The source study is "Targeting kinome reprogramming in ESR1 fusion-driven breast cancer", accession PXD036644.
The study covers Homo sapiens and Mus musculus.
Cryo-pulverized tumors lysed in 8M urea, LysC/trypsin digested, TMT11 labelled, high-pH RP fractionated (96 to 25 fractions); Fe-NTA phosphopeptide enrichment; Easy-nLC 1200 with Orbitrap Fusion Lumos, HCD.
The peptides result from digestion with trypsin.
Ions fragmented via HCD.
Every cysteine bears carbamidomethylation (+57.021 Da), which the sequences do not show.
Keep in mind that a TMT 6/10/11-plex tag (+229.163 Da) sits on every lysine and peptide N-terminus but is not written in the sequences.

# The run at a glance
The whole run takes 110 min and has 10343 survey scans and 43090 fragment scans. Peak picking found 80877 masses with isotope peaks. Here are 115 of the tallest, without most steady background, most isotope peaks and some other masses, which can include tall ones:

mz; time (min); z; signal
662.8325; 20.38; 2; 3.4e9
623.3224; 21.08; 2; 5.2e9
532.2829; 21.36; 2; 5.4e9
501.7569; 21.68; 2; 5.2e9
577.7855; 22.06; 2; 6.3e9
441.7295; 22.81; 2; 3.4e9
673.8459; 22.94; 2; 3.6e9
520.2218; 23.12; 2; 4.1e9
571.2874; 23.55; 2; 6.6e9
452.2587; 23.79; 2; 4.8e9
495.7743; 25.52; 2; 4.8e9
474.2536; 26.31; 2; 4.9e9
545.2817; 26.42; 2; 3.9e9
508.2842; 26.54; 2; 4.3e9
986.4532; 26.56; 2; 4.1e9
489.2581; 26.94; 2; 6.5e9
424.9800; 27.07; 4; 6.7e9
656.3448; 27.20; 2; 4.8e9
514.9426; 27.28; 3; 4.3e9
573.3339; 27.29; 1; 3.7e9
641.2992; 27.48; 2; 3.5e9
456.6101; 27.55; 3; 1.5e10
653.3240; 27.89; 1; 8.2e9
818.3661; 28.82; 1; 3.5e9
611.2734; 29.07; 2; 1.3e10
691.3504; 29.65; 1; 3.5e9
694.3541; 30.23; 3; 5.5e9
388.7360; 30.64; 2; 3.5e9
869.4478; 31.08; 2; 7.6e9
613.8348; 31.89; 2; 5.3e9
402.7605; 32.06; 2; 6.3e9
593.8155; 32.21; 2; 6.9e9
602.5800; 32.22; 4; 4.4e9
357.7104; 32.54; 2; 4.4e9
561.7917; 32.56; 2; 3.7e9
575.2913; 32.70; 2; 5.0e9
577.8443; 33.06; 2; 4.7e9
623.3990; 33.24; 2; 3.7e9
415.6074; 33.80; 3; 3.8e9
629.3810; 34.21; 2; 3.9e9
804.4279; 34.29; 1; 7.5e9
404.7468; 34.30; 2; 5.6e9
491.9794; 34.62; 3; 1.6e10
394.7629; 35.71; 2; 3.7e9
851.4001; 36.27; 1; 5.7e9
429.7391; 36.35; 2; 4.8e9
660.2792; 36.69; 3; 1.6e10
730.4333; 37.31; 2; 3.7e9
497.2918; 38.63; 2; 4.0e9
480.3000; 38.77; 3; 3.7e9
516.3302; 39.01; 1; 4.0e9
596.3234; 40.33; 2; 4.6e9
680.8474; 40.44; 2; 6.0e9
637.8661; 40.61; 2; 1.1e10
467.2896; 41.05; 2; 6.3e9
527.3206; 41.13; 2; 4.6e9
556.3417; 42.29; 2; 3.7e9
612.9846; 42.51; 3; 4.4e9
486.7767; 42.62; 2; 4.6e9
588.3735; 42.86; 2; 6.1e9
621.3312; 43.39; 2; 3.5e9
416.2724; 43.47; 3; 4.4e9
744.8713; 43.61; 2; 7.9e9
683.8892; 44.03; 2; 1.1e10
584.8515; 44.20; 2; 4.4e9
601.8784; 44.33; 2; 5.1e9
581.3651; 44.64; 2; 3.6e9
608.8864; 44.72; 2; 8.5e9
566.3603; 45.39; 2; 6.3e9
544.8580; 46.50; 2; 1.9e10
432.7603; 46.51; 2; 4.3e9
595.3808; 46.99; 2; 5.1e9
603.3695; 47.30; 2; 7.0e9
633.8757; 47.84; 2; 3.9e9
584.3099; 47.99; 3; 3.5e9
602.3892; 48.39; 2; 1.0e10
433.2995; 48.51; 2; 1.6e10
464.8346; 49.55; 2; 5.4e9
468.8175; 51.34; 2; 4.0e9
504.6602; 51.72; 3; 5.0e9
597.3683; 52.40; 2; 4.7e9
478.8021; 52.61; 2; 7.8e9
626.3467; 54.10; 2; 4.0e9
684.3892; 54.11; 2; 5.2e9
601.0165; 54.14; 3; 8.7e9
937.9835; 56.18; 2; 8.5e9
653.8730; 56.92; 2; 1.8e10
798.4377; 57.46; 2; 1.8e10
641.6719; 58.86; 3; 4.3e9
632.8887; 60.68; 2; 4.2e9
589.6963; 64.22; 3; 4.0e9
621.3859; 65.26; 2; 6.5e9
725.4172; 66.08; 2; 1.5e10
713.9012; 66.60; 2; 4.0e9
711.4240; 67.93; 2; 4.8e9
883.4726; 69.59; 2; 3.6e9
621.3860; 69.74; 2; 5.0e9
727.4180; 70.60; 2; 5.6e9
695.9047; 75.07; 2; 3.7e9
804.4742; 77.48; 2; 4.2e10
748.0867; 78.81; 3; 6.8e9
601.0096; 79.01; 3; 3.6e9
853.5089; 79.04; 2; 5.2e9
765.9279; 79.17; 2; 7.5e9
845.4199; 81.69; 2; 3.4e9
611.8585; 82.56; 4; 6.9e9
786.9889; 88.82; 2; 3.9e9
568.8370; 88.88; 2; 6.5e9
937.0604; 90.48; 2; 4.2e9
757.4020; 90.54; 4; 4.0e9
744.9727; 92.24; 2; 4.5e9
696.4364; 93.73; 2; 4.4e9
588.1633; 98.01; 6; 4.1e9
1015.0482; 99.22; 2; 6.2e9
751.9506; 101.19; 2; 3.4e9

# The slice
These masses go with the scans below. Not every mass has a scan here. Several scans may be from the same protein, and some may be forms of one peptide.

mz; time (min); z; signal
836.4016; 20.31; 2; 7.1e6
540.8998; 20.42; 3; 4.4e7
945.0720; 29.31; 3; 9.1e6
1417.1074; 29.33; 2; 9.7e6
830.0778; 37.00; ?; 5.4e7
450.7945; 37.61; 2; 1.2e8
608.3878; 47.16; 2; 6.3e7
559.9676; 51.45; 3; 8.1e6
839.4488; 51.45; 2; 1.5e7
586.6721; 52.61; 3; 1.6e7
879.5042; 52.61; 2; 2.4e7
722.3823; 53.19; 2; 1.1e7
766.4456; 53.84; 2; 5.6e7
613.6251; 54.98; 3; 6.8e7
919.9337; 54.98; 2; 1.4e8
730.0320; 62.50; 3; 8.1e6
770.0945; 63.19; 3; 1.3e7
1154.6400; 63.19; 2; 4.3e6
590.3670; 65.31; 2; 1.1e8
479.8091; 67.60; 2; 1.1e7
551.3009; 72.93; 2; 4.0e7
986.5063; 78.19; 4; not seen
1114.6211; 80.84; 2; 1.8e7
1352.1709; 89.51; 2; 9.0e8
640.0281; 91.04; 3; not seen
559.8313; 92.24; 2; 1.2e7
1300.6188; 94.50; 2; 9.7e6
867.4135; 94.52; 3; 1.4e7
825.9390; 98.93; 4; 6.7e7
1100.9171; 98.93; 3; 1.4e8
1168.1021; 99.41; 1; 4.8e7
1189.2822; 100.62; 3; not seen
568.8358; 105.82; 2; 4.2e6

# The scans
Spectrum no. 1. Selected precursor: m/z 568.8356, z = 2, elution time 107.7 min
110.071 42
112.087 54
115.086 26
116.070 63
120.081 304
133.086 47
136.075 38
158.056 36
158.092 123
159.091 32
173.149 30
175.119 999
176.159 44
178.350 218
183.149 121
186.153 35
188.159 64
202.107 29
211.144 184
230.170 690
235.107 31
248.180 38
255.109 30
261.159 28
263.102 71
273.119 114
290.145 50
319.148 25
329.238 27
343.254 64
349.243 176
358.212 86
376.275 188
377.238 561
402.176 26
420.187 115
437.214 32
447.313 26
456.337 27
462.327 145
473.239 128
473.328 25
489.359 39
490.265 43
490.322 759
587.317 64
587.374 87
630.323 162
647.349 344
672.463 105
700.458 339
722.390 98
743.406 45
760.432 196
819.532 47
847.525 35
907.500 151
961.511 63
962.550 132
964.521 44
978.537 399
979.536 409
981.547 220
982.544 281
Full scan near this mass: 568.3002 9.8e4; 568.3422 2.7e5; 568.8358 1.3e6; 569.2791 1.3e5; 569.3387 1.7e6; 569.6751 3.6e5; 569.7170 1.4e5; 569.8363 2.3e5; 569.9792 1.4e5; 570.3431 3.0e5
Sequences that fit: {"FLPLFDR": "very strong, 99%"}
Source protein: 10 kDa heat shock protein, mitochondrial (HSPE1, P61604, Homo sapiens)
Peak identities:
175.119: y1+
290.145: y2+
437.214: y3+
647.349: y5+
760.432: y6+
377.238: b1+
490.322: b2+
587.374: b3+
700.458: b4+
847.525: b5+
962.550: b6+
158.092: y1-NH3+
273.119: y2-NH3+
420.187: y3-NH3+
630.323: y5-NH3+
743.406: y6-NH3+
349.243: a1+
462.327: a2+
672.463: a4+
819.532: a5+
183.149: internal LP-CO
211.144: internal LP
235.107: internal FD-CO
261.159: internal LF
263.102: internal FD
358.212: internal PLF
473.239: internal PLFD
112.087: imm R-NH3
120.081: imm F
230.170: intact tag

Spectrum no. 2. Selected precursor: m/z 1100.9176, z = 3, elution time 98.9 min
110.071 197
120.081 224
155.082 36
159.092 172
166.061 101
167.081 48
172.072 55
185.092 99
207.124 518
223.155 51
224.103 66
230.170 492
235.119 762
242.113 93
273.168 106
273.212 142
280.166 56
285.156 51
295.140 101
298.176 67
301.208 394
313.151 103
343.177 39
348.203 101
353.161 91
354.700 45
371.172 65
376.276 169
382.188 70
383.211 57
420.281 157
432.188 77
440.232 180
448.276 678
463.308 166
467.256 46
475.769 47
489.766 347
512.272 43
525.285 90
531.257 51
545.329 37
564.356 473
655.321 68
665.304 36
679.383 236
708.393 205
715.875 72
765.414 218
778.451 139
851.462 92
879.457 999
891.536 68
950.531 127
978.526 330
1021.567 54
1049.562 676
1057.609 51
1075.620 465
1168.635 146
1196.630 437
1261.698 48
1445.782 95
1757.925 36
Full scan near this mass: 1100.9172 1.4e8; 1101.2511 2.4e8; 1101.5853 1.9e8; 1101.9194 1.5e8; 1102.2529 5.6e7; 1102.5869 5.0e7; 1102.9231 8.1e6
Sequences that fit: {"AFPYGNVAFPHLPGSAPSWPSLVDTSK": "very strong, 99%"}
Source protein: Pre-mRNA 3'-end-processing factor FIP1 (FIP1L1, Q6UN15, Homo sapiens)
Peak identities:
376.276: y1+
463.308: y2+
564.356: y3+
679.383: y4+
778.451: y5+
891.536: y6+
1075.620: y8+
1261.698: y9+
1445.782: y11+
1757.925: y15+
301.208: b1+
448.276: b2+
545.329: b3+
708.393: b4+
765.414: b5+
879.457: b6+
978.526: b7+
1049.562: b8+
1196.630: b9+
715.875: b11++
223.155: y2-H2O++
1057.609: y8-H2O+
273.212: a1+
420.281: a2+
851.462: a6+
950.531: a7+
1021.567: a8+
1168.635: a9+
155.082: internal PG
167.081: internal PS-H2O
172.072: internal GN
185.092: internal PS
207.124: internal PH-CO
224.103: internal PGS-H2O
235.119: internal PH
242.113: internal PGS
280.166: internal PSL-H2O
285.156: internal NVA
298.176: internal PSL
313.151: internal PGSA
348.203: internal PHL
353.161: internal PSW-H2O
371.172: internal PSW
382.188: internal FPH
432.188: internal PYGN
512.272: internal PSLVD
531.257: internal PYGNV
110.071: imm H
120.081: imm F
159.092: imm W
230.170: intact tag

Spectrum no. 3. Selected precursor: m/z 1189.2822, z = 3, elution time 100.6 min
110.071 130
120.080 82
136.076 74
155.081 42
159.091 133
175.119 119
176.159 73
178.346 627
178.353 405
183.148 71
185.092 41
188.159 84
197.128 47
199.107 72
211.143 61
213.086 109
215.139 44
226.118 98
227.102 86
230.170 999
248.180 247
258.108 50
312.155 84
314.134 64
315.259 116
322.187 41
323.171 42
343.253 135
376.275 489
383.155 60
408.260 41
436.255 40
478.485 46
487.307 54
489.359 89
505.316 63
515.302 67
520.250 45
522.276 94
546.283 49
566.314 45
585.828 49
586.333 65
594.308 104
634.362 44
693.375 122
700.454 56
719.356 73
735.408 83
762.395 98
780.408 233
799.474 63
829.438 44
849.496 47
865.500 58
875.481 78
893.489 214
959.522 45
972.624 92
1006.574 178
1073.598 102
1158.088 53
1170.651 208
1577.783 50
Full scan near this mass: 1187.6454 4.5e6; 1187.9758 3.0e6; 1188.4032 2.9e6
Sequences that fit: {"SNYVSLLPDVYDWPESSLTPPQITEEK": "strong, 90%"}
Source protein: NAD-dependent malic enzyme, mitochondrial (Me2, Q99KE1, Mus musculus)
Peak identities:
376.275: y1+
505.316: y2+
634.362: y3+
735.408: y4+
1073.598: y7+
1170.651: y8+
585.828: y8++
594.308: b3+
693.375: b4+
780.408: b5+
893.489: b6+
1006.574: b7+
487.307: y2-H2O+
959.522: y6-NH3+
762.395: b5-H2O+
875.481: b6-H2O+
566.314: a3+
865.500: a6+
312.155: internal PDV
314.134: internal PES
323.171: internal PPQ
436.255: internal PPQI
136.076: imm Y
159.091: imm W
230.170: intact tag
586.333: y8++ iso1

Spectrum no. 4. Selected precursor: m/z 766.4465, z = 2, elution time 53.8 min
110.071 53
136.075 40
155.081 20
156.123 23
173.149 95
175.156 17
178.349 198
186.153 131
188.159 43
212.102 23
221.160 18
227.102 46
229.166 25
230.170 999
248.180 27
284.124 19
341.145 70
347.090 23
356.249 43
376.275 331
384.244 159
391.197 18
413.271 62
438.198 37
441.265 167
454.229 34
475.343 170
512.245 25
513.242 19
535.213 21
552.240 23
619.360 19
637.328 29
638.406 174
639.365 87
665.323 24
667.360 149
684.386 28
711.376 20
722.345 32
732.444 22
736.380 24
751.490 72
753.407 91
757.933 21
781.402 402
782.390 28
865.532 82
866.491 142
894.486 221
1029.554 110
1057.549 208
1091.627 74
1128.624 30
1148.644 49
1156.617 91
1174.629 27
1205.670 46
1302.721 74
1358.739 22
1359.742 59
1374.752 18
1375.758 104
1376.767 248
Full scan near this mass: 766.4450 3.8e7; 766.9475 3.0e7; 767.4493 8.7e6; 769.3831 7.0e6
Sequences that fit: {"PGGPENLYVK": "very strong, 99%"}
Source protein: Quinone oxidoreductase PIG3 (TP53I3, Q53FA7, Homo sapiens)
Peak identities:
376.275: y1+
475.343: y2+
638.406: y3+
751.490: y4+
865.532: y5+
1091.627: y7+
1148.644: y8+
1205.670: y9+
384.244: b2+
441.265: b3+
667.360: b5+
781.402: b6+
894.486: b7+
1057.549: b8+
1156.617: b9+
356.249: a2+
413.271: a3+
639.365: a5+
753.407: a6+
866.491: a7+
1029.554: a8+
1128.624: a9+
757.933: p-NH3++
155.081: internal GP
212.102: internal GGP
227.102: internal PE
284.124: internal GPE
341.145: internal PEN
391.197: internal NLY
454.229: internal PENL
136.075: imm Y
230.170: intact tag

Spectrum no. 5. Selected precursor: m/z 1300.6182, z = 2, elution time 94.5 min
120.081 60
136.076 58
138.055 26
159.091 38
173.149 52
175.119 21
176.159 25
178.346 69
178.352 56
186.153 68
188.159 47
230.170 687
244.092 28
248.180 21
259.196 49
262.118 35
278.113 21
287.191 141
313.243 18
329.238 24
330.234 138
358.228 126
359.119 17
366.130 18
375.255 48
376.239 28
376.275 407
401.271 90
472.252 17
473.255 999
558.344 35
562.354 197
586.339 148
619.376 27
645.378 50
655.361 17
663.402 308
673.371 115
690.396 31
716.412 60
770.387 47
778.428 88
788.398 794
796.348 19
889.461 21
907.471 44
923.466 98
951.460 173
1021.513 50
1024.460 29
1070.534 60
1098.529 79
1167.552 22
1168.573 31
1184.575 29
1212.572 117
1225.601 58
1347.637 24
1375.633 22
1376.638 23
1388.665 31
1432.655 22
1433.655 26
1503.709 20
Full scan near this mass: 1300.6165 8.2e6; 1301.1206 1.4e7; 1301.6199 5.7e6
Sequences that fit: {"GADLSDYFNYGFNEDTWK": "very strong, 99%"}
Source protein: Pre-mRNA 3'-end-processing factor FIP1 (FIP1L1, Q6UN15, Homo sapiens)
Peak identities:
376.275: y1+
562.354: y2+
663.402: y3+
778.428: y4+
907.471: y5+
1021.513: y6+
1168.573: y7+
1225.601: y8+
1388.665: y9+
287.191: b1+
358.228: b2+
473.255: b3+
586.339: b4+
673.371: b5+
788.398: b6+
951.460: b7+
1098.529: b8+
1212.572: b9+
1375.633: b10+
1432.655: b11+
889.461: y5-H2O+
655.361: b5-H2O+
770.387: b6-H2O+
259.196: a1+
330.234: a2+
558.344: a4+
645.378: a5+
923.466: a7+
1070.534: a8+
1184.575: a9+
1347.637: a10+
244.092: internal NE
262.118: internal FN
278.113: internal NY
359.119: internal NED
366.130: internal SDY
120.081: imm F
136.076: imm Y
159.091: imm W
230.170: intact tag
1376.638: b10+ iso1
1433.655: b11+ iso1

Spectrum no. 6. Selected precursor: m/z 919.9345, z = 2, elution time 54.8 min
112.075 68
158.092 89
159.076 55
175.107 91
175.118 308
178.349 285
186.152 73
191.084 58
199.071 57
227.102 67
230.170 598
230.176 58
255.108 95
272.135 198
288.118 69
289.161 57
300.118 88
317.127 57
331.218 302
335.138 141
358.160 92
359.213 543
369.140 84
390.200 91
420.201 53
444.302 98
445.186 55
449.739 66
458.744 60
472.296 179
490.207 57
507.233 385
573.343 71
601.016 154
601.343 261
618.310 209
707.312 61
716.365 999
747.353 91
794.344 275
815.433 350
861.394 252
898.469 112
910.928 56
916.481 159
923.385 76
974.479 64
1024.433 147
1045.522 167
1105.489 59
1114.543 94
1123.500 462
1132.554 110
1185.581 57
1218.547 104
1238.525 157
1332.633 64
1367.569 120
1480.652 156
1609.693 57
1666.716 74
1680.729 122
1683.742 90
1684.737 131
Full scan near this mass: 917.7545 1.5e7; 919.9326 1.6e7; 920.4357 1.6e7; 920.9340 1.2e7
Sequences that fit: {"ELEDVTESAESMNR": "very strong, 99%"}
Source protein: Myosin-14 (MYH14, Q7Z406, Homo sapiens)
Peak identities:
175.118: y1+
289.161: y2+
420.201: y3+
507.233: y4+
707.312: y6+
794.344: y7+
923.385: y8+
1024.433: y9+
1123.500: y10+
1238.525: y11+
1367.569: y12+
1480.652: y13+
359.213: b1+
472.296: b2+
601.343: b3+
716.365: b4+
815.433: b5+
916.481: b6+
1045.522: b7+
1132.554: b8+
1332.633: b10+
158.092: y1-NH3+
272.135: y2-NH3+
490.207: y4-NH3+
1105.489: y10-H2O+
898.469: b6-H2O+
1114.543: b8-H2O+
1185.581: b9-H2O+
331.218: a1+
444.302: a2+
573.343: a3+
910.928: p-H2O++
159.076: internal SA
288.118: internal ESA
358.160: internal LED
230.170: intact tag

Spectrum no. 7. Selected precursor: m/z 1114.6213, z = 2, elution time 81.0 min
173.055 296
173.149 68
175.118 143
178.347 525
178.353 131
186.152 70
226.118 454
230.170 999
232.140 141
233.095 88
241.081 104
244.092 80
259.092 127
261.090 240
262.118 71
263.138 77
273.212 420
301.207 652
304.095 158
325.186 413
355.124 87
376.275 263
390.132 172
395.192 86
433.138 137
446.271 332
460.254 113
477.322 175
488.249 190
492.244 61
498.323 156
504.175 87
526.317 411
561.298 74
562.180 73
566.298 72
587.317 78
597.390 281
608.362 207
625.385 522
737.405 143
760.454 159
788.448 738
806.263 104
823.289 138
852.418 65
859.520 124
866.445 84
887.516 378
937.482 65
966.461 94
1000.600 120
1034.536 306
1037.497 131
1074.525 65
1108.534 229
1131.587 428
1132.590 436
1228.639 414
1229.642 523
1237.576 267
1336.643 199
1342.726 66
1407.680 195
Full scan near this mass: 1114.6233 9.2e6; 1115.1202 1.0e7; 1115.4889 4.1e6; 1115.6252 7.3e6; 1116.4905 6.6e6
Sequences that fit: {"APQVYVLPPPAEEMTK": "very strong, 99%"}
Source protein: Igh protein (Igh, Q58E56, Mus musculus)
Peak identities:
376.275: y1+
477.322: y2+
608.362: y3+
737.405: y4+
866.445: y5+
937.482: y6+
1034.536: y7+
1131.587: y8+
566.298: y8++
1228.639: y9+
301.207: b1+
526.317: b3+
625.385: b4+
788.448: b5+
887.516: b6+
1000.600: b7+
273.212: a1+
498.323: a3+
597.390: a4+
760.454: a5+
859.520: a6+
325.186: internal PQV
390.132: internal EEM
395.192: internal PPAE
488.249: internal PQVY
492.244: internal PPPAE
587.317: internal PQVYV
230.170: intact tag
1132.590: y8+ iso1
1229.642: y9+ iso1

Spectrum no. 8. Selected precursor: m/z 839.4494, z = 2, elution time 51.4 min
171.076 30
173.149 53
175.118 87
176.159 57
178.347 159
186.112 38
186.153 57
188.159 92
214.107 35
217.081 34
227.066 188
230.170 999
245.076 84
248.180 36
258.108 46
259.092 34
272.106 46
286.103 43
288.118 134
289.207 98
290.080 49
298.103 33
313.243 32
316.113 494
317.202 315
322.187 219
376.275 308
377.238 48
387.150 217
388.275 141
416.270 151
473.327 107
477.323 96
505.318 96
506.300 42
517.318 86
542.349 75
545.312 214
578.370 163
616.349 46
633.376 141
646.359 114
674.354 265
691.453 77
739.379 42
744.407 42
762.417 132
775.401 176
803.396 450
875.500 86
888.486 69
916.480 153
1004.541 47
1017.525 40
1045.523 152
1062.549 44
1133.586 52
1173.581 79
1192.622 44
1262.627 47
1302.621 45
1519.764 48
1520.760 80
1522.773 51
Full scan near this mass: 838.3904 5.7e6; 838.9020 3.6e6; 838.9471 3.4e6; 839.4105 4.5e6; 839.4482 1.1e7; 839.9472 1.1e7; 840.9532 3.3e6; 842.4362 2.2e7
Sequences that fit: {"SVEEEIEQEK": "very strong, 99%"}
Source protein: Intraflagellar transport protein 74 homolog (IFT74, Q96LB3, Homo sapiens)
Peak identities:
376.275: y1+
505.318: y2+
633.376: y3+
762.417: y4+
875.500: y5+
1004.541: y6+
1133.586: y7+
1262.627: y8+
317.202: b1+
416.270: b2+
545.312: b3+
674.354: b4+
803.396: b5+
916.480: b6+
1045.523: b7+
1173.581: b8+
1302.621: b9+
616.349: y3-NH3+
744.407: y4-H2O+
289.207: a1+
388.275: a2+
517.318: a3+
646.359: a4+
775.401: a5+
888.486: a6+
1017.525: a7+
258.108: internal EQ
259.092: internal EE
387.150: internal EQE
230.170: intact tag

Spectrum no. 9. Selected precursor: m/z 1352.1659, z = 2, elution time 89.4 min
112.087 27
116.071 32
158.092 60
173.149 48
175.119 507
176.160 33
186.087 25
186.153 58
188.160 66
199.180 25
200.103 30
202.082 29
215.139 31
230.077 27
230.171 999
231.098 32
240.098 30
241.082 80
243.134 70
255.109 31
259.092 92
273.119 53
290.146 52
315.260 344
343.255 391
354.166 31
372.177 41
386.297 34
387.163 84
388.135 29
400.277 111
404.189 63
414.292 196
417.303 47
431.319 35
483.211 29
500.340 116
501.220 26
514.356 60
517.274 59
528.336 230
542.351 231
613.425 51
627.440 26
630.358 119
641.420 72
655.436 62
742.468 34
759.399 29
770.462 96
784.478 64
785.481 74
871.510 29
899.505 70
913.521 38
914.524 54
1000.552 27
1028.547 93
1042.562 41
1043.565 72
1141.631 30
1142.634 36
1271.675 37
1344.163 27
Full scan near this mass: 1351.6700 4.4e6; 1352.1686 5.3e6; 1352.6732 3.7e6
Sequences that fit: {"LGQLEEELEEEQSNSELLNDR": "strong, 90%"}
Source protein: Myosin-14 (MYH14, Q7Z406, Homo sapiens)
Peak identities:
175.119: y1+
290.146: y2+
404.189: y3+
517.274: y4+
630.358: y5+
759.399: y6+
343.255: b1+
400.277: b2+
528.336: b3+
641.420: b4+
770.462: b5+
899.505: b6+
1028.547: b7+
1141.631: b8+
158.092: y1-NH3+
273.119: y2-NH3+
387.163: y3-NH3+
315.260: a1+
500.340: a3+
613.425: a4+
742.468: a5+
871.510: a6+
1000.552: a7+
186.087: internal GQ
202.082: internal SN
215.139: internal LE-CO
230.077: internal ND
231.098: internal EE-CO
241.082: internal EE-H2O
243.134: internal LE
259.092: internal EE
354.166: internal LEE-H2O
372.177: internal LEE
388.135: internal EEE
501.220: internal LEEE
112.087: imm R-NH3
230.171: intact tag
1142.634: b8+ iso1

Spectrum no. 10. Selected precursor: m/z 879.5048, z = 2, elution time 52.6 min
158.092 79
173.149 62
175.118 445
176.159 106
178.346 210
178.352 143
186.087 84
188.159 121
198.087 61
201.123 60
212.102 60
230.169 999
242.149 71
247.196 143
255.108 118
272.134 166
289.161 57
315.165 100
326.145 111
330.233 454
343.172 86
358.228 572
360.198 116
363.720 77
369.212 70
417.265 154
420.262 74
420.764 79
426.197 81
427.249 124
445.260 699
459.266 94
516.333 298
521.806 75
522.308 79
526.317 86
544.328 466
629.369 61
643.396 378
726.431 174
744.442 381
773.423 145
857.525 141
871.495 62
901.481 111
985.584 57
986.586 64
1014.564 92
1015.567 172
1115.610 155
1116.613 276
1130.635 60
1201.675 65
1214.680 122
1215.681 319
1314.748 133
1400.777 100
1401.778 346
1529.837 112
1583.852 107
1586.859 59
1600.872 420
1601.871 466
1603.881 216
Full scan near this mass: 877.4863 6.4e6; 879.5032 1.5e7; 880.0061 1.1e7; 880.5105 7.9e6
Sequences that fit: {"QSVVTLQGSAVVANR": "very strong, 99%"}
Source protein: Protein phosphatase Slingshot homolog 3 (SSH3, Q8TE77, Homo sapiens)
Peak identities:
175.118: y1+
289.161: y2+
360.198: y3+
459.266: y4+
629.369: y6+
773.423: y8+
901.481: y9+
1014.564: y10+
1115.610: y11+
1214.680: y12+
1400.777: y14+
358.228: b1+
445.260: b2+
544.328: b3+
643.396: b4+
744.442: b5+
857.525: b6+
985.584: b7+
158.092: y1-NH3+
272.134: y2-NH3+
343.172: y3-NH3+
427.249: b2-H2O+
526.317: b3-H2O+
726.431: b5-H2O+
330.233: a1+
417.265: a2+
516.333: a3+
186.087: internal QG
201.123: internal VT
242.149: internal LQ
315.165: internal GSAV
230.169: intact tag
986.586: b7+ iso1

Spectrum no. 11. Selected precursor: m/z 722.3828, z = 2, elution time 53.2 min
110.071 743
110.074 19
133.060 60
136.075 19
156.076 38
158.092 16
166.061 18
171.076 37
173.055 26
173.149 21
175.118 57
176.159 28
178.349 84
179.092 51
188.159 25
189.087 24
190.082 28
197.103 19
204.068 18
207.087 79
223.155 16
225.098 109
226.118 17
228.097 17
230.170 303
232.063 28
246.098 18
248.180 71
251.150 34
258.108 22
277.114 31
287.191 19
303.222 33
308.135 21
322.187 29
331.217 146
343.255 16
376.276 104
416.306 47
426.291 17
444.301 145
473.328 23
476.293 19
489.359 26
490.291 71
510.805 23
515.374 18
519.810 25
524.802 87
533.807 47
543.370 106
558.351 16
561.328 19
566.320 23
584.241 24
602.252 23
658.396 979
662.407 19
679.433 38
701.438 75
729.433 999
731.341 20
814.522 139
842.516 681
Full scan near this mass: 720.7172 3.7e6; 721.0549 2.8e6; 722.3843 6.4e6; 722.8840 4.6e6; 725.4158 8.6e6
Sequences that fit: {"TIVDALHSTSGN": "very strong, 99%"}
Source protein: Intraflagellar transport protein 74 homolog (IFT74, Q96LB3, Homo sapiens)
Peak identities:
133.060: y1+
190.082: y2+
277.114: y3+
602.252: y6+
331.217: b1+
444.301: b2+
543.370: b3+
658.396: b4+
729.433: b5+
842.516: b6+
490.291: b7++
533.807: b8++
173.055: y2-NH3+
584.241: y6-H2O+
426.291: b2-H2O+
524.802: b8-H2O++
303.222: a1+
416.306: a2+
515.374: a3+
701.438: a5+
814.522: a6+
171.076: internal ST-H2O
189.087: internal ST
197.103: internal HS-CO
207.087: internal HS-H2O
223.155: internal LH-CO
225.098: internal HS
251.150: internal LH
322.187: internal ALH
110.071: imm H
230.170: intact tag

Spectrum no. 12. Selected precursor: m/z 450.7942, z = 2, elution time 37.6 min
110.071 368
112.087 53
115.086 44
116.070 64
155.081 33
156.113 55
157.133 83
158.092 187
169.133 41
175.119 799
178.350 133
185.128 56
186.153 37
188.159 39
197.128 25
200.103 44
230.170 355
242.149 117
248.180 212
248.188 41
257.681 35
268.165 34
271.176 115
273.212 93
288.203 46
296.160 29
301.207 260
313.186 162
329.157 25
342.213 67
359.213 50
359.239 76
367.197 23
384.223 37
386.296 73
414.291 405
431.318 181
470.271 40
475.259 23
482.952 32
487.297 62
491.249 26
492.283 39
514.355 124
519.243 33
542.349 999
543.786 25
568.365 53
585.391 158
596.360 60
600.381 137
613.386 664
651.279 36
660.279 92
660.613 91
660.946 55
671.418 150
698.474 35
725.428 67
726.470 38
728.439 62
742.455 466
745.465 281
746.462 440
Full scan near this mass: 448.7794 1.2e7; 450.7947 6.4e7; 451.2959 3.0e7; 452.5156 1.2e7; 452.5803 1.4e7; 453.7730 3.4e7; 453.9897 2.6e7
Sequences that fit: {"AIGAALR": "strong, 85%"}
Source protein: Protein Wnt-10b (Wnt10b, P48614, Mus musculus)
Peak identities:
175.119: y1+
288.203: y2+
359.239: y3+
487.297: y5+
600.381: y6+
301.207: b1+
414.291: b2+
542.349: b4+
613.386: b5+
726.470: b6+
158.092: y1-NH3+
271.176: y2-NH3+
342.213: y3-NH3+
470.271: y5-NH3+
273.212: a1+
386.296: a2+
514.355: a4+
585.391: a5+
698.474: a6+
157.133: internal AL-CO
185.128: internal AL
200.103: internal GAA
242.149: internal IGA
313.186: internal IGAA
112.087: imm R-NH3
230.170: intact tag

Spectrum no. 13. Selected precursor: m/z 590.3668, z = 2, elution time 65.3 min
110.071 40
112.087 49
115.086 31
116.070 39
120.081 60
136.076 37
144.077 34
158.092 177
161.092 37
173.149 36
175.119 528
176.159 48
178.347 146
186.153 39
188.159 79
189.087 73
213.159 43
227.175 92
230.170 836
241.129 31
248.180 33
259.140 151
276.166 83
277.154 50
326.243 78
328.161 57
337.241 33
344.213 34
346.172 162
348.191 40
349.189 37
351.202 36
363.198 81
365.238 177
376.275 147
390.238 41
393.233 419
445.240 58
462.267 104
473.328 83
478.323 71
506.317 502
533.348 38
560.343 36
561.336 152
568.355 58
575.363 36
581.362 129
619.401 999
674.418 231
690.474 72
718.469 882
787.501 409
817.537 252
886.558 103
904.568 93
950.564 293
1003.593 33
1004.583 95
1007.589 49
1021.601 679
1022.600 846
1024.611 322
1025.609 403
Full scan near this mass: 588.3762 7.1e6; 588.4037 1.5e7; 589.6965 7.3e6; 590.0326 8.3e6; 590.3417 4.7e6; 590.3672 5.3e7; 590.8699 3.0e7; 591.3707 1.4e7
Sequences that fit: {"YLLVVSTR": "very strong, 99%"}
Source protein: Protein phosphatase Slingshot homolog 3 (SSH3, Q8TE77, Homo sapiens)
Peak identities:
175.119: y1+
276.166: y2+
363.198: y3+
462.267: y4+
561.336: y5+
674.418: y6+
787.501: y7+
393.233: b1+
506.317: b2+
619.401: b3+
718.469: b4+
817.537: b5+
904.568: b6+
158.092: y1-NH3+
259.140: y2-NH3+
346.172: y3-NH3+
445.240: y4-NH3+
886.558: b6-H2O+
365.238: a1+
478.323: a2+
690.474: a4+
581.362: p-H2O++
161.092: internal ST-CO
189.087: internal ST
213.159: internal LV
227.175: internal LL
326.243: internal LLV
112.087: imm R-NH3
136.076: imm Y
230.170: intact tag

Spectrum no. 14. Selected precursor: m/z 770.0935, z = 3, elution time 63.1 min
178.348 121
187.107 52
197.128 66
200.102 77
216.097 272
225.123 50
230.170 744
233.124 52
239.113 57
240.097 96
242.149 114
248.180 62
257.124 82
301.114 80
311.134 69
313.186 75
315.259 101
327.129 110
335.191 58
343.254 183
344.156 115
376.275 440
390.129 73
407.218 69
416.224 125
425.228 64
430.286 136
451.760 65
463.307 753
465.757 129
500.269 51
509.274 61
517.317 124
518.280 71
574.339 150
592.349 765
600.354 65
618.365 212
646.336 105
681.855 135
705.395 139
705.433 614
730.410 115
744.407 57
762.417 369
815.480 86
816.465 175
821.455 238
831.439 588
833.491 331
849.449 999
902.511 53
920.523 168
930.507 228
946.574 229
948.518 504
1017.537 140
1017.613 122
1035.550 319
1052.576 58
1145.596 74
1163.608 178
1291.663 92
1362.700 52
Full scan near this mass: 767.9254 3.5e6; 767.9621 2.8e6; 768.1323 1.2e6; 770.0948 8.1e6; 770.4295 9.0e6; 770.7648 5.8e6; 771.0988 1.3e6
Sequences that fit: {"ISSTSGSVSQQALQLESK": "very strong, 99%"}
Source protein: Chloride channel accessory 3A2 (Clca3a2, Q9EQR4, Mus musculus)
Peak identities:
376.275: y1+
463.307: y2+
592.349: y3+
705.433: y4+
833.491: y5+
946.574: y6+
1017.613: y7+
343.254: b1+
430.286: b2+
517.317: b3+
618.365: b4+
705.395: b5+
762.417: b6+
849.449: b7+
948.518: b8+
1035.550: b9+
1163.608: b10+
1291.663: b11+
1362.700: b12+
574.339: y3-H2O+
815.480: y5-H2O+
816.465: y5-NH3+
600.354: b4-H2O+
744.407: b6-H2O+
831.439: b7-H2O+
930.507: b8-H2O+
1017.537: b9-H2O+
1145.596: b10-H2O+
315.259: a1+
821.455: a7+
920.523: a8+
187.107: internal SV
200.102: internal QA
216.097: internal SQ
242.149: internal LQ
257.124: internal QQ
313.186: internal QAL
344.156: internal SQQ
230.170: intact tag

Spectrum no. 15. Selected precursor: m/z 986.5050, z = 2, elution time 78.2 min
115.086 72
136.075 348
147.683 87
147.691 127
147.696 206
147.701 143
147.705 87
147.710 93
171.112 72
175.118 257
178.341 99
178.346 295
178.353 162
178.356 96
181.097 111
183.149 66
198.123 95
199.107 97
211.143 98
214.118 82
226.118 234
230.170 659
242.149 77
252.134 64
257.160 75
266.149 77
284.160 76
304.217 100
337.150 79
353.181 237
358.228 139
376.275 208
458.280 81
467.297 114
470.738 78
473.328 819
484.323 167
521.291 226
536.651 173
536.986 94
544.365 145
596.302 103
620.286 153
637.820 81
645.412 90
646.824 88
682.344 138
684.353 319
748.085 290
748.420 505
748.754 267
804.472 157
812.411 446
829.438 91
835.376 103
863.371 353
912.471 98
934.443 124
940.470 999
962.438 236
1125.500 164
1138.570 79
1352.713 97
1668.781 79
Sequences that fit: {"GW[Dioxidation]DENVYYTVPLVR": "weak, 40%"}
Source protein: Protein NipSnap homolog 1 (NIPSNAP1, Q9BPW8, Homo sapiens), if the peptide is right
Peak identities:
175.118: y1+
484.323: y4+
1352.713: y11+
620.286: b3+
863.371: b5+
962.438: b6+
1125.500: b7+
257.160: y2-NH3+
467.297: y4-NH3+
1668.781: y13-NH3+
835.376: a5+
934.443: a6+
136.075: imm Y
230.170: intact tag

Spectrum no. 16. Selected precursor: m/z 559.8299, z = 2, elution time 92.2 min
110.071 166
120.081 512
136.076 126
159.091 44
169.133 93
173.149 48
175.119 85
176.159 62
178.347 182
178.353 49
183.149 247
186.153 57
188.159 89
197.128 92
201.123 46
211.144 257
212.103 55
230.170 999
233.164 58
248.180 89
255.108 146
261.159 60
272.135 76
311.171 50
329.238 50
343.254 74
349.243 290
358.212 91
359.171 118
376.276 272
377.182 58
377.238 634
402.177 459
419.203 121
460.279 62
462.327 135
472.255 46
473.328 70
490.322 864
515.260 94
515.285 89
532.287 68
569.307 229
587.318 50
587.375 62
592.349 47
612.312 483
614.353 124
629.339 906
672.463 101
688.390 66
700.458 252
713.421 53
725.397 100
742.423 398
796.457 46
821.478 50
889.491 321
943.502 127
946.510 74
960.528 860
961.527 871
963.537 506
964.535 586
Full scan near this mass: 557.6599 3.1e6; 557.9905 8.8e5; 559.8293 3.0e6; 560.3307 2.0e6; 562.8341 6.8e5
Relative to scan 1, the neutral mass is about 18.01 Da lighter. Shared peaks include that scan's b1+, b2+, b3+, b4+ and y1+. Moved by the same mass: that scan's y2+ to 272.135, y3+ to 419.203, y5+ to 629.339, y6+ to 742.423.
Sequences that fit: {"FLPLFD[Dehydrated]R": "strong, 90%"}
Source protein: 10 kDa heat shock protein, mitochondrial (HSPE1, P61604, Homo sapiens)
Peak identities:
175.119: y1+
272.135: y2+
419.203: y3+
532.287: y4+
629.339: y5+
742.423: y6+
377.238: b1+
490.322: b2+
587.375: b3+
700.458: b4+
255.108: y2-NH3+
402.177: y3-NH3+
515.260: y4-NH3+
612.312: y5-NH3+
725.397: y6-NH3+
349.243: a1+
462.327: a2+
672.463: a4+
183.149: internal LP-CO
211.144: internal LP
233.164: internal LF-CO
261.159: internal LF
358.212: internal PLF
120.081: imm F
230.170: intact tag

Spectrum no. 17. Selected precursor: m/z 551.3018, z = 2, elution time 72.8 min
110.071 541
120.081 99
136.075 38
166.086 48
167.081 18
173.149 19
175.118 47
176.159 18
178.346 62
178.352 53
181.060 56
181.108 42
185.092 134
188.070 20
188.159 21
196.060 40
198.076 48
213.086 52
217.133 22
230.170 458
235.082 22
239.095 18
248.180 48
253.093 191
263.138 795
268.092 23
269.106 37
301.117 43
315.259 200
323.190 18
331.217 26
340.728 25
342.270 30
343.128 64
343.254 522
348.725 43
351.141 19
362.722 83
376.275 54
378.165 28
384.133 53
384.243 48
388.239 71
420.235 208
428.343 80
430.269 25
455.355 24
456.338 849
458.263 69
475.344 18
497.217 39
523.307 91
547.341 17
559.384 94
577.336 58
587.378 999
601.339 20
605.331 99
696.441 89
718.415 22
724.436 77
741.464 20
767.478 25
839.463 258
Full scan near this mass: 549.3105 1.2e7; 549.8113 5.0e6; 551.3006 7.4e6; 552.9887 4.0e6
Sequences that fit: {"IIMHDPF": "strong, 95%"}
Source protein: Phosphoenolpyruvate carboxykinase [GTP], mitochondrial (PCK2, Q16822, Homo sapiens) (or a close relative)
Peak identities:
166.086: y1+
263.138: y2+
378.165: y3+
343.254: b1+
456.338: b2+
587.378: b3+
724.436: b4+
362.722: b4++
839.463: b5+
420.235: b5++
497.217: y4-H2O+
315.259: a1+
428.343: a2+
559.384: a3+
696.441: a4+
185.092: internal DP-CO
213.086: internal DP
253.093: internal HD
269.106: internal MH
384.133: internal MHD
110.071: imm H
120.081: imm F
230.170: intact tag

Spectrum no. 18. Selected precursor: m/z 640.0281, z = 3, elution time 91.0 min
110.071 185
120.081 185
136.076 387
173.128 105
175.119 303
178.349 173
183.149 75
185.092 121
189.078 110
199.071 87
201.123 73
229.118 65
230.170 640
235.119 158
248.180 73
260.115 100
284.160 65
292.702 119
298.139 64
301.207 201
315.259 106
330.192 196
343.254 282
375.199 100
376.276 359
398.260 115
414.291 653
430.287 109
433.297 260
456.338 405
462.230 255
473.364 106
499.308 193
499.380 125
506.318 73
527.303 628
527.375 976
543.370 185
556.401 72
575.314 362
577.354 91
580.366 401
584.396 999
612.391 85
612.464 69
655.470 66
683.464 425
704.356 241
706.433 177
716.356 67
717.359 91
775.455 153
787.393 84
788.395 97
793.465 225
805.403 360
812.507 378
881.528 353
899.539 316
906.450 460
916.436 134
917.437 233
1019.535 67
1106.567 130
Sequences that fit: {"LLQVESLTTELSAER": "very strong, 99%"}
Source protein: Myosin-14 (MYH14, Q7Z406, Homo sapiens)
Peak identities:
175.119: y1+
375.199: y3+
462.230: y4+
575.314: y5+
704.356: y6+
805.403: y7+
906.450: y8+
1019.535: y9+
1106.567: y10+
343.254: b1+
456.338: b2+
584.396: b3+
683.464: b4+
812.507: b5+
899.539: b6+
787.393: y7-H2O+
881.528: b6-H2O+
315.259: a1+
556.401: a3+
655.470: a4+
230.170: intact tag

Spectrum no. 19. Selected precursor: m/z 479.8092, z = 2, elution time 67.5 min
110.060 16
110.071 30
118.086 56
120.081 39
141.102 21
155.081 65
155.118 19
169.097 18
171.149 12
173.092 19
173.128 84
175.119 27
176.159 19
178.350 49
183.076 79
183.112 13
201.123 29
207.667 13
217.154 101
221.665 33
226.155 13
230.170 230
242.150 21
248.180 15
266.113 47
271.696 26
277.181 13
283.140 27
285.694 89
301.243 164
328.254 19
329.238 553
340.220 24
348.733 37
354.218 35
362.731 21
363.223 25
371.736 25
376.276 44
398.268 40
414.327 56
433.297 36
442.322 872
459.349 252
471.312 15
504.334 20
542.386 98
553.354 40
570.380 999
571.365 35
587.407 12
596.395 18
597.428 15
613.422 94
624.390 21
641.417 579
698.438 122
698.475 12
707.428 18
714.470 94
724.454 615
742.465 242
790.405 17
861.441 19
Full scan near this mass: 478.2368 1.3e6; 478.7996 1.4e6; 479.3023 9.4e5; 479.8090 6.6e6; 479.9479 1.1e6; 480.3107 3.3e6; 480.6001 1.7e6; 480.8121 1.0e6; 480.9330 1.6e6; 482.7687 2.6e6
Sequences that fit: {"VLQATVV": "very strong, 99%"}
Source protein: 10 kDa heat shock protein, mitochondrial (HSPE1, P61604, Homo sapiens)
Peak identities:
118.086: y1+
217.154: y2+
329.238: b1+
442.322: b2+
570.380: b3+
641.417: b4+
742.465: b5+
553.354: b3-NH3+
624.390: b4-NH3+
724.454: b5-H2O+
301.243: a1+
414.327: a2+
542.386: a3+
613.422: a4+
714.470: a5+
155.081: internal AT-H2O
173.092: internal AT
173.128: internal TV-CO
183.112: internal TV-H2O
201.123: internal TV
242.150: internal LQ
230.170: intact tag

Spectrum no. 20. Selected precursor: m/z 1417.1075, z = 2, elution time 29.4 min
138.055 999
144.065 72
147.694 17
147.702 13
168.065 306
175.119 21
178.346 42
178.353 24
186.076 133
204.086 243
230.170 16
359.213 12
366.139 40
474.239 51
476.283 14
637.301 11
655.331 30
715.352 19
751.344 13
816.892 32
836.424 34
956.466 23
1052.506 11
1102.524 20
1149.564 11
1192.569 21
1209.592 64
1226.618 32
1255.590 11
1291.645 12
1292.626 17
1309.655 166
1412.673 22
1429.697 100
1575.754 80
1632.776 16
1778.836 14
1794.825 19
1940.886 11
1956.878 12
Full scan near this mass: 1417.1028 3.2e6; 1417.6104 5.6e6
Sequences that fit: {"EDYN[Glycan:HexNAc4Hex4Fuc1]STLR": "strong, 90%"}
Source protein: Igh protein (Igh, Q58E56, Mus musculus) (or a close relative)
Peak identities:
175.119: y1+
476.283: y4+
359.213: b1+
474.239: b2+
637.301: b3+
751.344: b4+
1052.506: b7+
138.055: HexNAc fragment oxonium
144.065: HexNAc fragment oxonium
168.065: HexNAc-2H2O oxonium
186.076: HexNAc-H2O oxonium
204.086: HexNAc oxonium
366.139: HexHexNAc oxonium
715.352: Y1++
816.892: Y2++
1226.618: Y0+
1429.697: Y1+
1575.754: Y1+Fuc+
1632.776: Y2+
1778.836: Y2+Fuc+
1794.825: Y3+
1956.878: Y4+
230.170: intact tag

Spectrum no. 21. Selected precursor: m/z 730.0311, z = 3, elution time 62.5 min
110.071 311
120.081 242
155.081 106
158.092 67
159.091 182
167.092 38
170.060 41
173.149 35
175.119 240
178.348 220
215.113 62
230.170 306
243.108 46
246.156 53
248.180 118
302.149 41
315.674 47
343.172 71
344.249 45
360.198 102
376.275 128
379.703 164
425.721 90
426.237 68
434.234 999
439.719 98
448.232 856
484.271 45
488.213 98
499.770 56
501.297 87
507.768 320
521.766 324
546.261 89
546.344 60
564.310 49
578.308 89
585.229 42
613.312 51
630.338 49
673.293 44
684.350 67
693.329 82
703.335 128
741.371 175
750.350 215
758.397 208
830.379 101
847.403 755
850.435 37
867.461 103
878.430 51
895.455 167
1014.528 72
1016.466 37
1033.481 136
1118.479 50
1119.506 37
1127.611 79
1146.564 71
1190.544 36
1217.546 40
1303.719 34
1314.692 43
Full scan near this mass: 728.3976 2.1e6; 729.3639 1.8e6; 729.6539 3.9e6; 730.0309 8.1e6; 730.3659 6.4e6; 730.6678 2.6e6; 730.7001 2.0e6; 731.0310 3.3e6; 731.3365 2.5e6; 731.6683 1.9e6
Sequences that fit: {"RDEAGHFLWPGFGENAR": "very strong, 99%"}
Source protein: Phosphoenolpyruvate carboxykinase [GTP], mitochondrial (PCK2, Q16822, Homo sapiens)
Peak identities:
175.119: y1+
246.156: y2+
360.198: y3+
546.261: y5+
693.329: y6+
750.350: y7+
847.403: y8+
1033.481: y9+
1146.564: y10+
501.297: b2+
630.338: b3+
315.674: b3++
758.397: b5+
379.703: b5++
895.455: b6+
448.232: b6++
521.766: b7++
578.308: b8++
850.435: b13++
158.092: y1-NH3+
343.172: y3-NH3+
830.379: y8-NH3+
484.271: b2-NH3+
613.312: b3-NH3+
684.350: b4-NH3+
741.371: b5-NH3+
878.430: b6-NH3+
439.719: b6-NH3++
867.461: a6+
155.081: internal PG
302.149: internal PGF
488.213: internal PGFGE
110.071: imm H
120.081: imm F
159.091: imm W
230.170: intact tag

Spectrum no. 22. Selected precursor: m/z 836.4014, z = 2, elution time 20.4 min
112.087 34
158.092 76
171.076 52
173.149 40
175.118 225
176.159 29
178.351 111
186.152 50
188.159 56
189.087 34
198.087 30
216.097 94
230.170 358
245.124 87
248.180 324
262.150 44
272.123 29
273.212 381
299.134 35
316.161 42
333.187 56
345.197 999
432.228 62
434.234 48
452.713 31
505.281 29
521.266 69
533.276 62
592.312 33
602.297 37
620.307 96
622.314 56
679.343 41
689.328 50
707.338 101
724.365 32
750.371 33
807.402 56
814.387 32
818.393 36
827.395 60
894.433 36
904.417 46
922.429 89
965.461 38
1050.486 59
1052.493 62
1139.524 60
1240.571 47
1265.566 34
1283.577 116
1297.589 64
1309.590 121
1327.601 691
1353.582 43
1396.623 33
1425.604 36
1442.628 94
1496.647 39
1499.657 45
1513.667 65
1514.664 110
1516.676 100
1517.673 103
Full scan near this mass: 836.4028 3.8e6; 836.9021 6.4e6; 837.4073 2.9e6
Sequences that fit: {"N[Deamidated]STSSQSQTSTASR": "very strong, 99%"}
Source protein: Pre-mRNA 3'-end-processing factor FIP1 (FIP1L1, Q6UN15, Homo sapiens)
Peak identities:
175.118: y1+
262.150: y2+
333.187: y3+
434.234: y4+
521.266: y5+
622.314: y6+
750.371: y7+
965.461: y9+
1052.493: y10+
1139.524: y11+
1240.571: y12+
1327.601: y13+
345.197: b1+
432.228: b2+
533.276: b3+
620.307: b4+
707.338: b5+
922.429: b7+
1050.486: b8+
158.092: y1-NH3+
245.124: y2-NH3+
316.161: y3-NH3+
1309.590: y13-H2O+
602.297: b4-H2O+
689.328: b5-H2O+
904.417: b7-H2O+
505.281: a3+
592.312: a4+
679.343: a5+
894.433: a7+
827.395: p-H2O++
171.076: internal ST-H2O
189.087: internal ST
198.087: internal SQ-H2O
216.097: internal SQ
112.087: imm R-NH3
230.170: intact tag

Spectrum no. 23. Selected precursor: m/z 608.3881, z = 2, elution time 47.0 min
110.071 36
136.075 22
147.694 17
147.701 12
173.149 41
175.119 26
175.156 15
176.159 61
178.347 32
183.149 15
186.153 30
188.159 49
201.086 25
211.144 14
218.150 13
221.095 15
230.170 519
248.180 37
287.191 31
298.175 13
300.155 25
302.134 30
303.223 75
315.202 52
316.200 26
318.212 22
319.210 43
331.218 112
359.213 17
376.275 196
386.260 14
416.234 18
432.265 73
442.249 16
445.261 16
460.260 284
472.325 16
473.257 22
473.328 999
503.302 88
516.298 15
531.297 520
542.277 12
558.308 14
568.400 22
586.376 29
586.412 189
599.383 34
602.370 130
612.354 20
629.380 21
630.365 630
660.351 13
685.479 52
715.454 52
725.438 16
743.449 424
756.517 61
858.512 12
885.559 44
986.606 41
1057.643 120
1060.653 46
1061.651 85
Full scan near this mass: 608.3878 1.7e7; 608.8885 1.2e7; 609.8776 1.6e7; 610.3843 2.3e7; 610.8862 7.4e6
Sequences that fit: {"TEAVLPK": "very strong, 99%"}
Source protein: Protein NipSnap homolog 1 (NIPSNAP1, Q9BPW8, Homo sapiens)
Peak identities:
376.275: y1+
473.328: y2+
586.412: y3+
685.479: y4+
756.517: y5+
885.559: y6+
331.218: b1+
460.260: b2+
531.297: b3+
630.365: b4+
743.449: b5+
568.400: y3-H2O+
442.249: b2-H2O+
612.354: b4-H2O+
725.438: b5-H2O+
303.223: a1+
432.265: a2+
503.302: a3+
602.370: a4+
715.454: a5+
599.383: p-H2O++
183.149: internal LP-CO
201.086: internal EA
211.144: internal LP
300.155: internal EAV
230.170: intact tag

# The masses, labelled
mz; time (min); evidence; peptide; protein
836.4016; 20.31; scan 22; N[Deamidated]STSSQSQTSTASR; FIP1L1
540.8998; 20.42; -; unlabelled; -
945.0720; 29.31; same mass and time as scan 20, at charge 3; EDYN[Glycan:HexNAc4Hex4Fuc1]STLR; Igh (or a close relative)
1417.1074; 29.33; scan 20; EDYN[Glycan:HexNAc4Hex4Fuc1]STLR; Igh (or a close relative)
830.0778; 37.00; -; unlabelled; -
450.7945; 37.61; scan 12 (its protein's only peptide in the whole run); AIGAALR; Wnt10b (rests on one peptide)
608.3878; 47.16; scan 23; TEAVLPK; NIPSNAP1
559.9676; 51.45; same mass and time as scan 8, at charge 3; SVEEEIEQEK; IFT74
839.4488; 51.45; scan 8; SVEEEIEQEK; IFT74
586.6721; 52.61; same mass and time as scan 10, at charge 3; QSVVTLQGSAVVANR; SSH3
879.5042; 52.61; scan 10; QSVVTLQGSAVVANR; SSH3
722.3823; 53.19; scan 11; TIVDALHSTSGN; IFT74
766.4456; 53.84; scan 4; PGGPENLYVK; TP53I3
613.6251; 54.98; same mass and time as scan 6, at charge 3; ELEDVTESAESMNR; MYH14
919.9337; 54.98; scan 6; ELEDVTESAESMNR; MYH14
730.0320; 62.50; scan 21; RDEAGHFLWPGFGENAR; PCK2
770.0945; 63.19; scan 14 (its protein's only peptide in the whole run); ISSTSGSVSQQALQLESK; Clca3a2 (rests on one peptide)
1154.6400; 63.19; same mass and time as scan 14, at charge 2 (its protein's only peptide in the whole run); ISSTSGSVSQQALQLESK; Clca3a2 (rests on one peptide)
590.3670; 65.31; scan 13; YLLVVSTR; SSH3
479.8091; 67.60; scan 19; VLQATVV; HSPE1
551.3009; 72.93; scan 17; IIMHDPF; PCK2 (or a close relative)
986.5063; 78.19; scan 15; GW[Dioxidation]DENVYYTVPLVR (only a guess); NIPSNAP1, if the peptide is right
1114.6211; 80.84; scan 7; APQVYVLPPPAEEMTK; Igh
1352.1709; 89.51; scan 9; LGQLEEELEEEQSNSELLNDR; MYH14
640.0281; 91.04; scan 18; LLQVESLTTELSAER; MYH14
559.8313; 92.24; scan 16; FLPLFD[Dehydrated]R; HSPE1
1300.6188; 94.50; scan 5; GADLSDYFNYGFNEDTWK; FIP1L1
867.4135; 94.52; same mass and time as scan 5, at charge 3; GADLSDYFNYGFNEDTWK; FIP1L1
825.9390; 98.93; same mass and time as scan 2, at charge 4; AFPYGNVAFPHLPGSAPSWPSLVDTSK; FIP1L1
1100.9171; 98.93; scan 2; AFPYGNVAFPHLPGSAPSWPSLVDTSK; FIP1L1
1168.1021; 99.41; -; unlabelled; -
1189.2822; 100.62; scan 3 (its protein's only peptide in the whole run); SNYVSLLPDVYDWPESSLTPPQITEEK; Me2 (rests on one peptide)
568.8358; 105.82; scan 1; FLPLFDR; HSPE1

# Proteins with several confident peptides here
- Scans 1, 16 and 19: 2 peptides of 10 kDa heat shock protein, mitochondrial (HSPE1, P61604, Homo sapiens). These scans cover residues 9-15 and 41-47 of its 102 residues.
- Scans 2, 5 and 22: 3 peptides of Pre-mRNA 3'-end-processing factor FIP1 (FIP1L1, Q6UN15, Homo sapiens). These scans cover residues 169-186, 273-286 and 423-449 of its 594 residues.
- Scans 6, 9 and 18: 3 peptides of Myosin-14 (MYH14, Q7Z406, Homo sapiens). These scans cover residues 1755-1775, 1780-1794 and 1923-1936 of its 1995 residues.
- Scans 7 and 20: 2 peptides of Igh protein (Igh, Q58E56, Mus musculus). These scans cover residues 324-331 and 375-390 of its 477 residues. 1 of the peptides could also come from a close relative.
- Scans 8 and 11: 2 peptides of Intraflagellar transport protein 74 homolog (IFT74, Q96LB3, Homo sapiens). These scans cover residues 203-212 and 589-600 of its 600 residues.
- Scans 10 and 13: 2 peptides of Protein phosphatase Slingshot homolog 3 (SSH3, Q8TE77, Homo sapiens). These scans cover residues 127-134 and 601-615 of its 659 residues.
- Scans 17 and 21: 2 peptides of Phosphoenolpyruvate carboxykinase [GTP], mitochondrial (PCK2, Q16822, Homo sapiens). These scans cover residues 492-498 and 537-553 of its 640 residues. 1 of the peptides could also come from a close relative.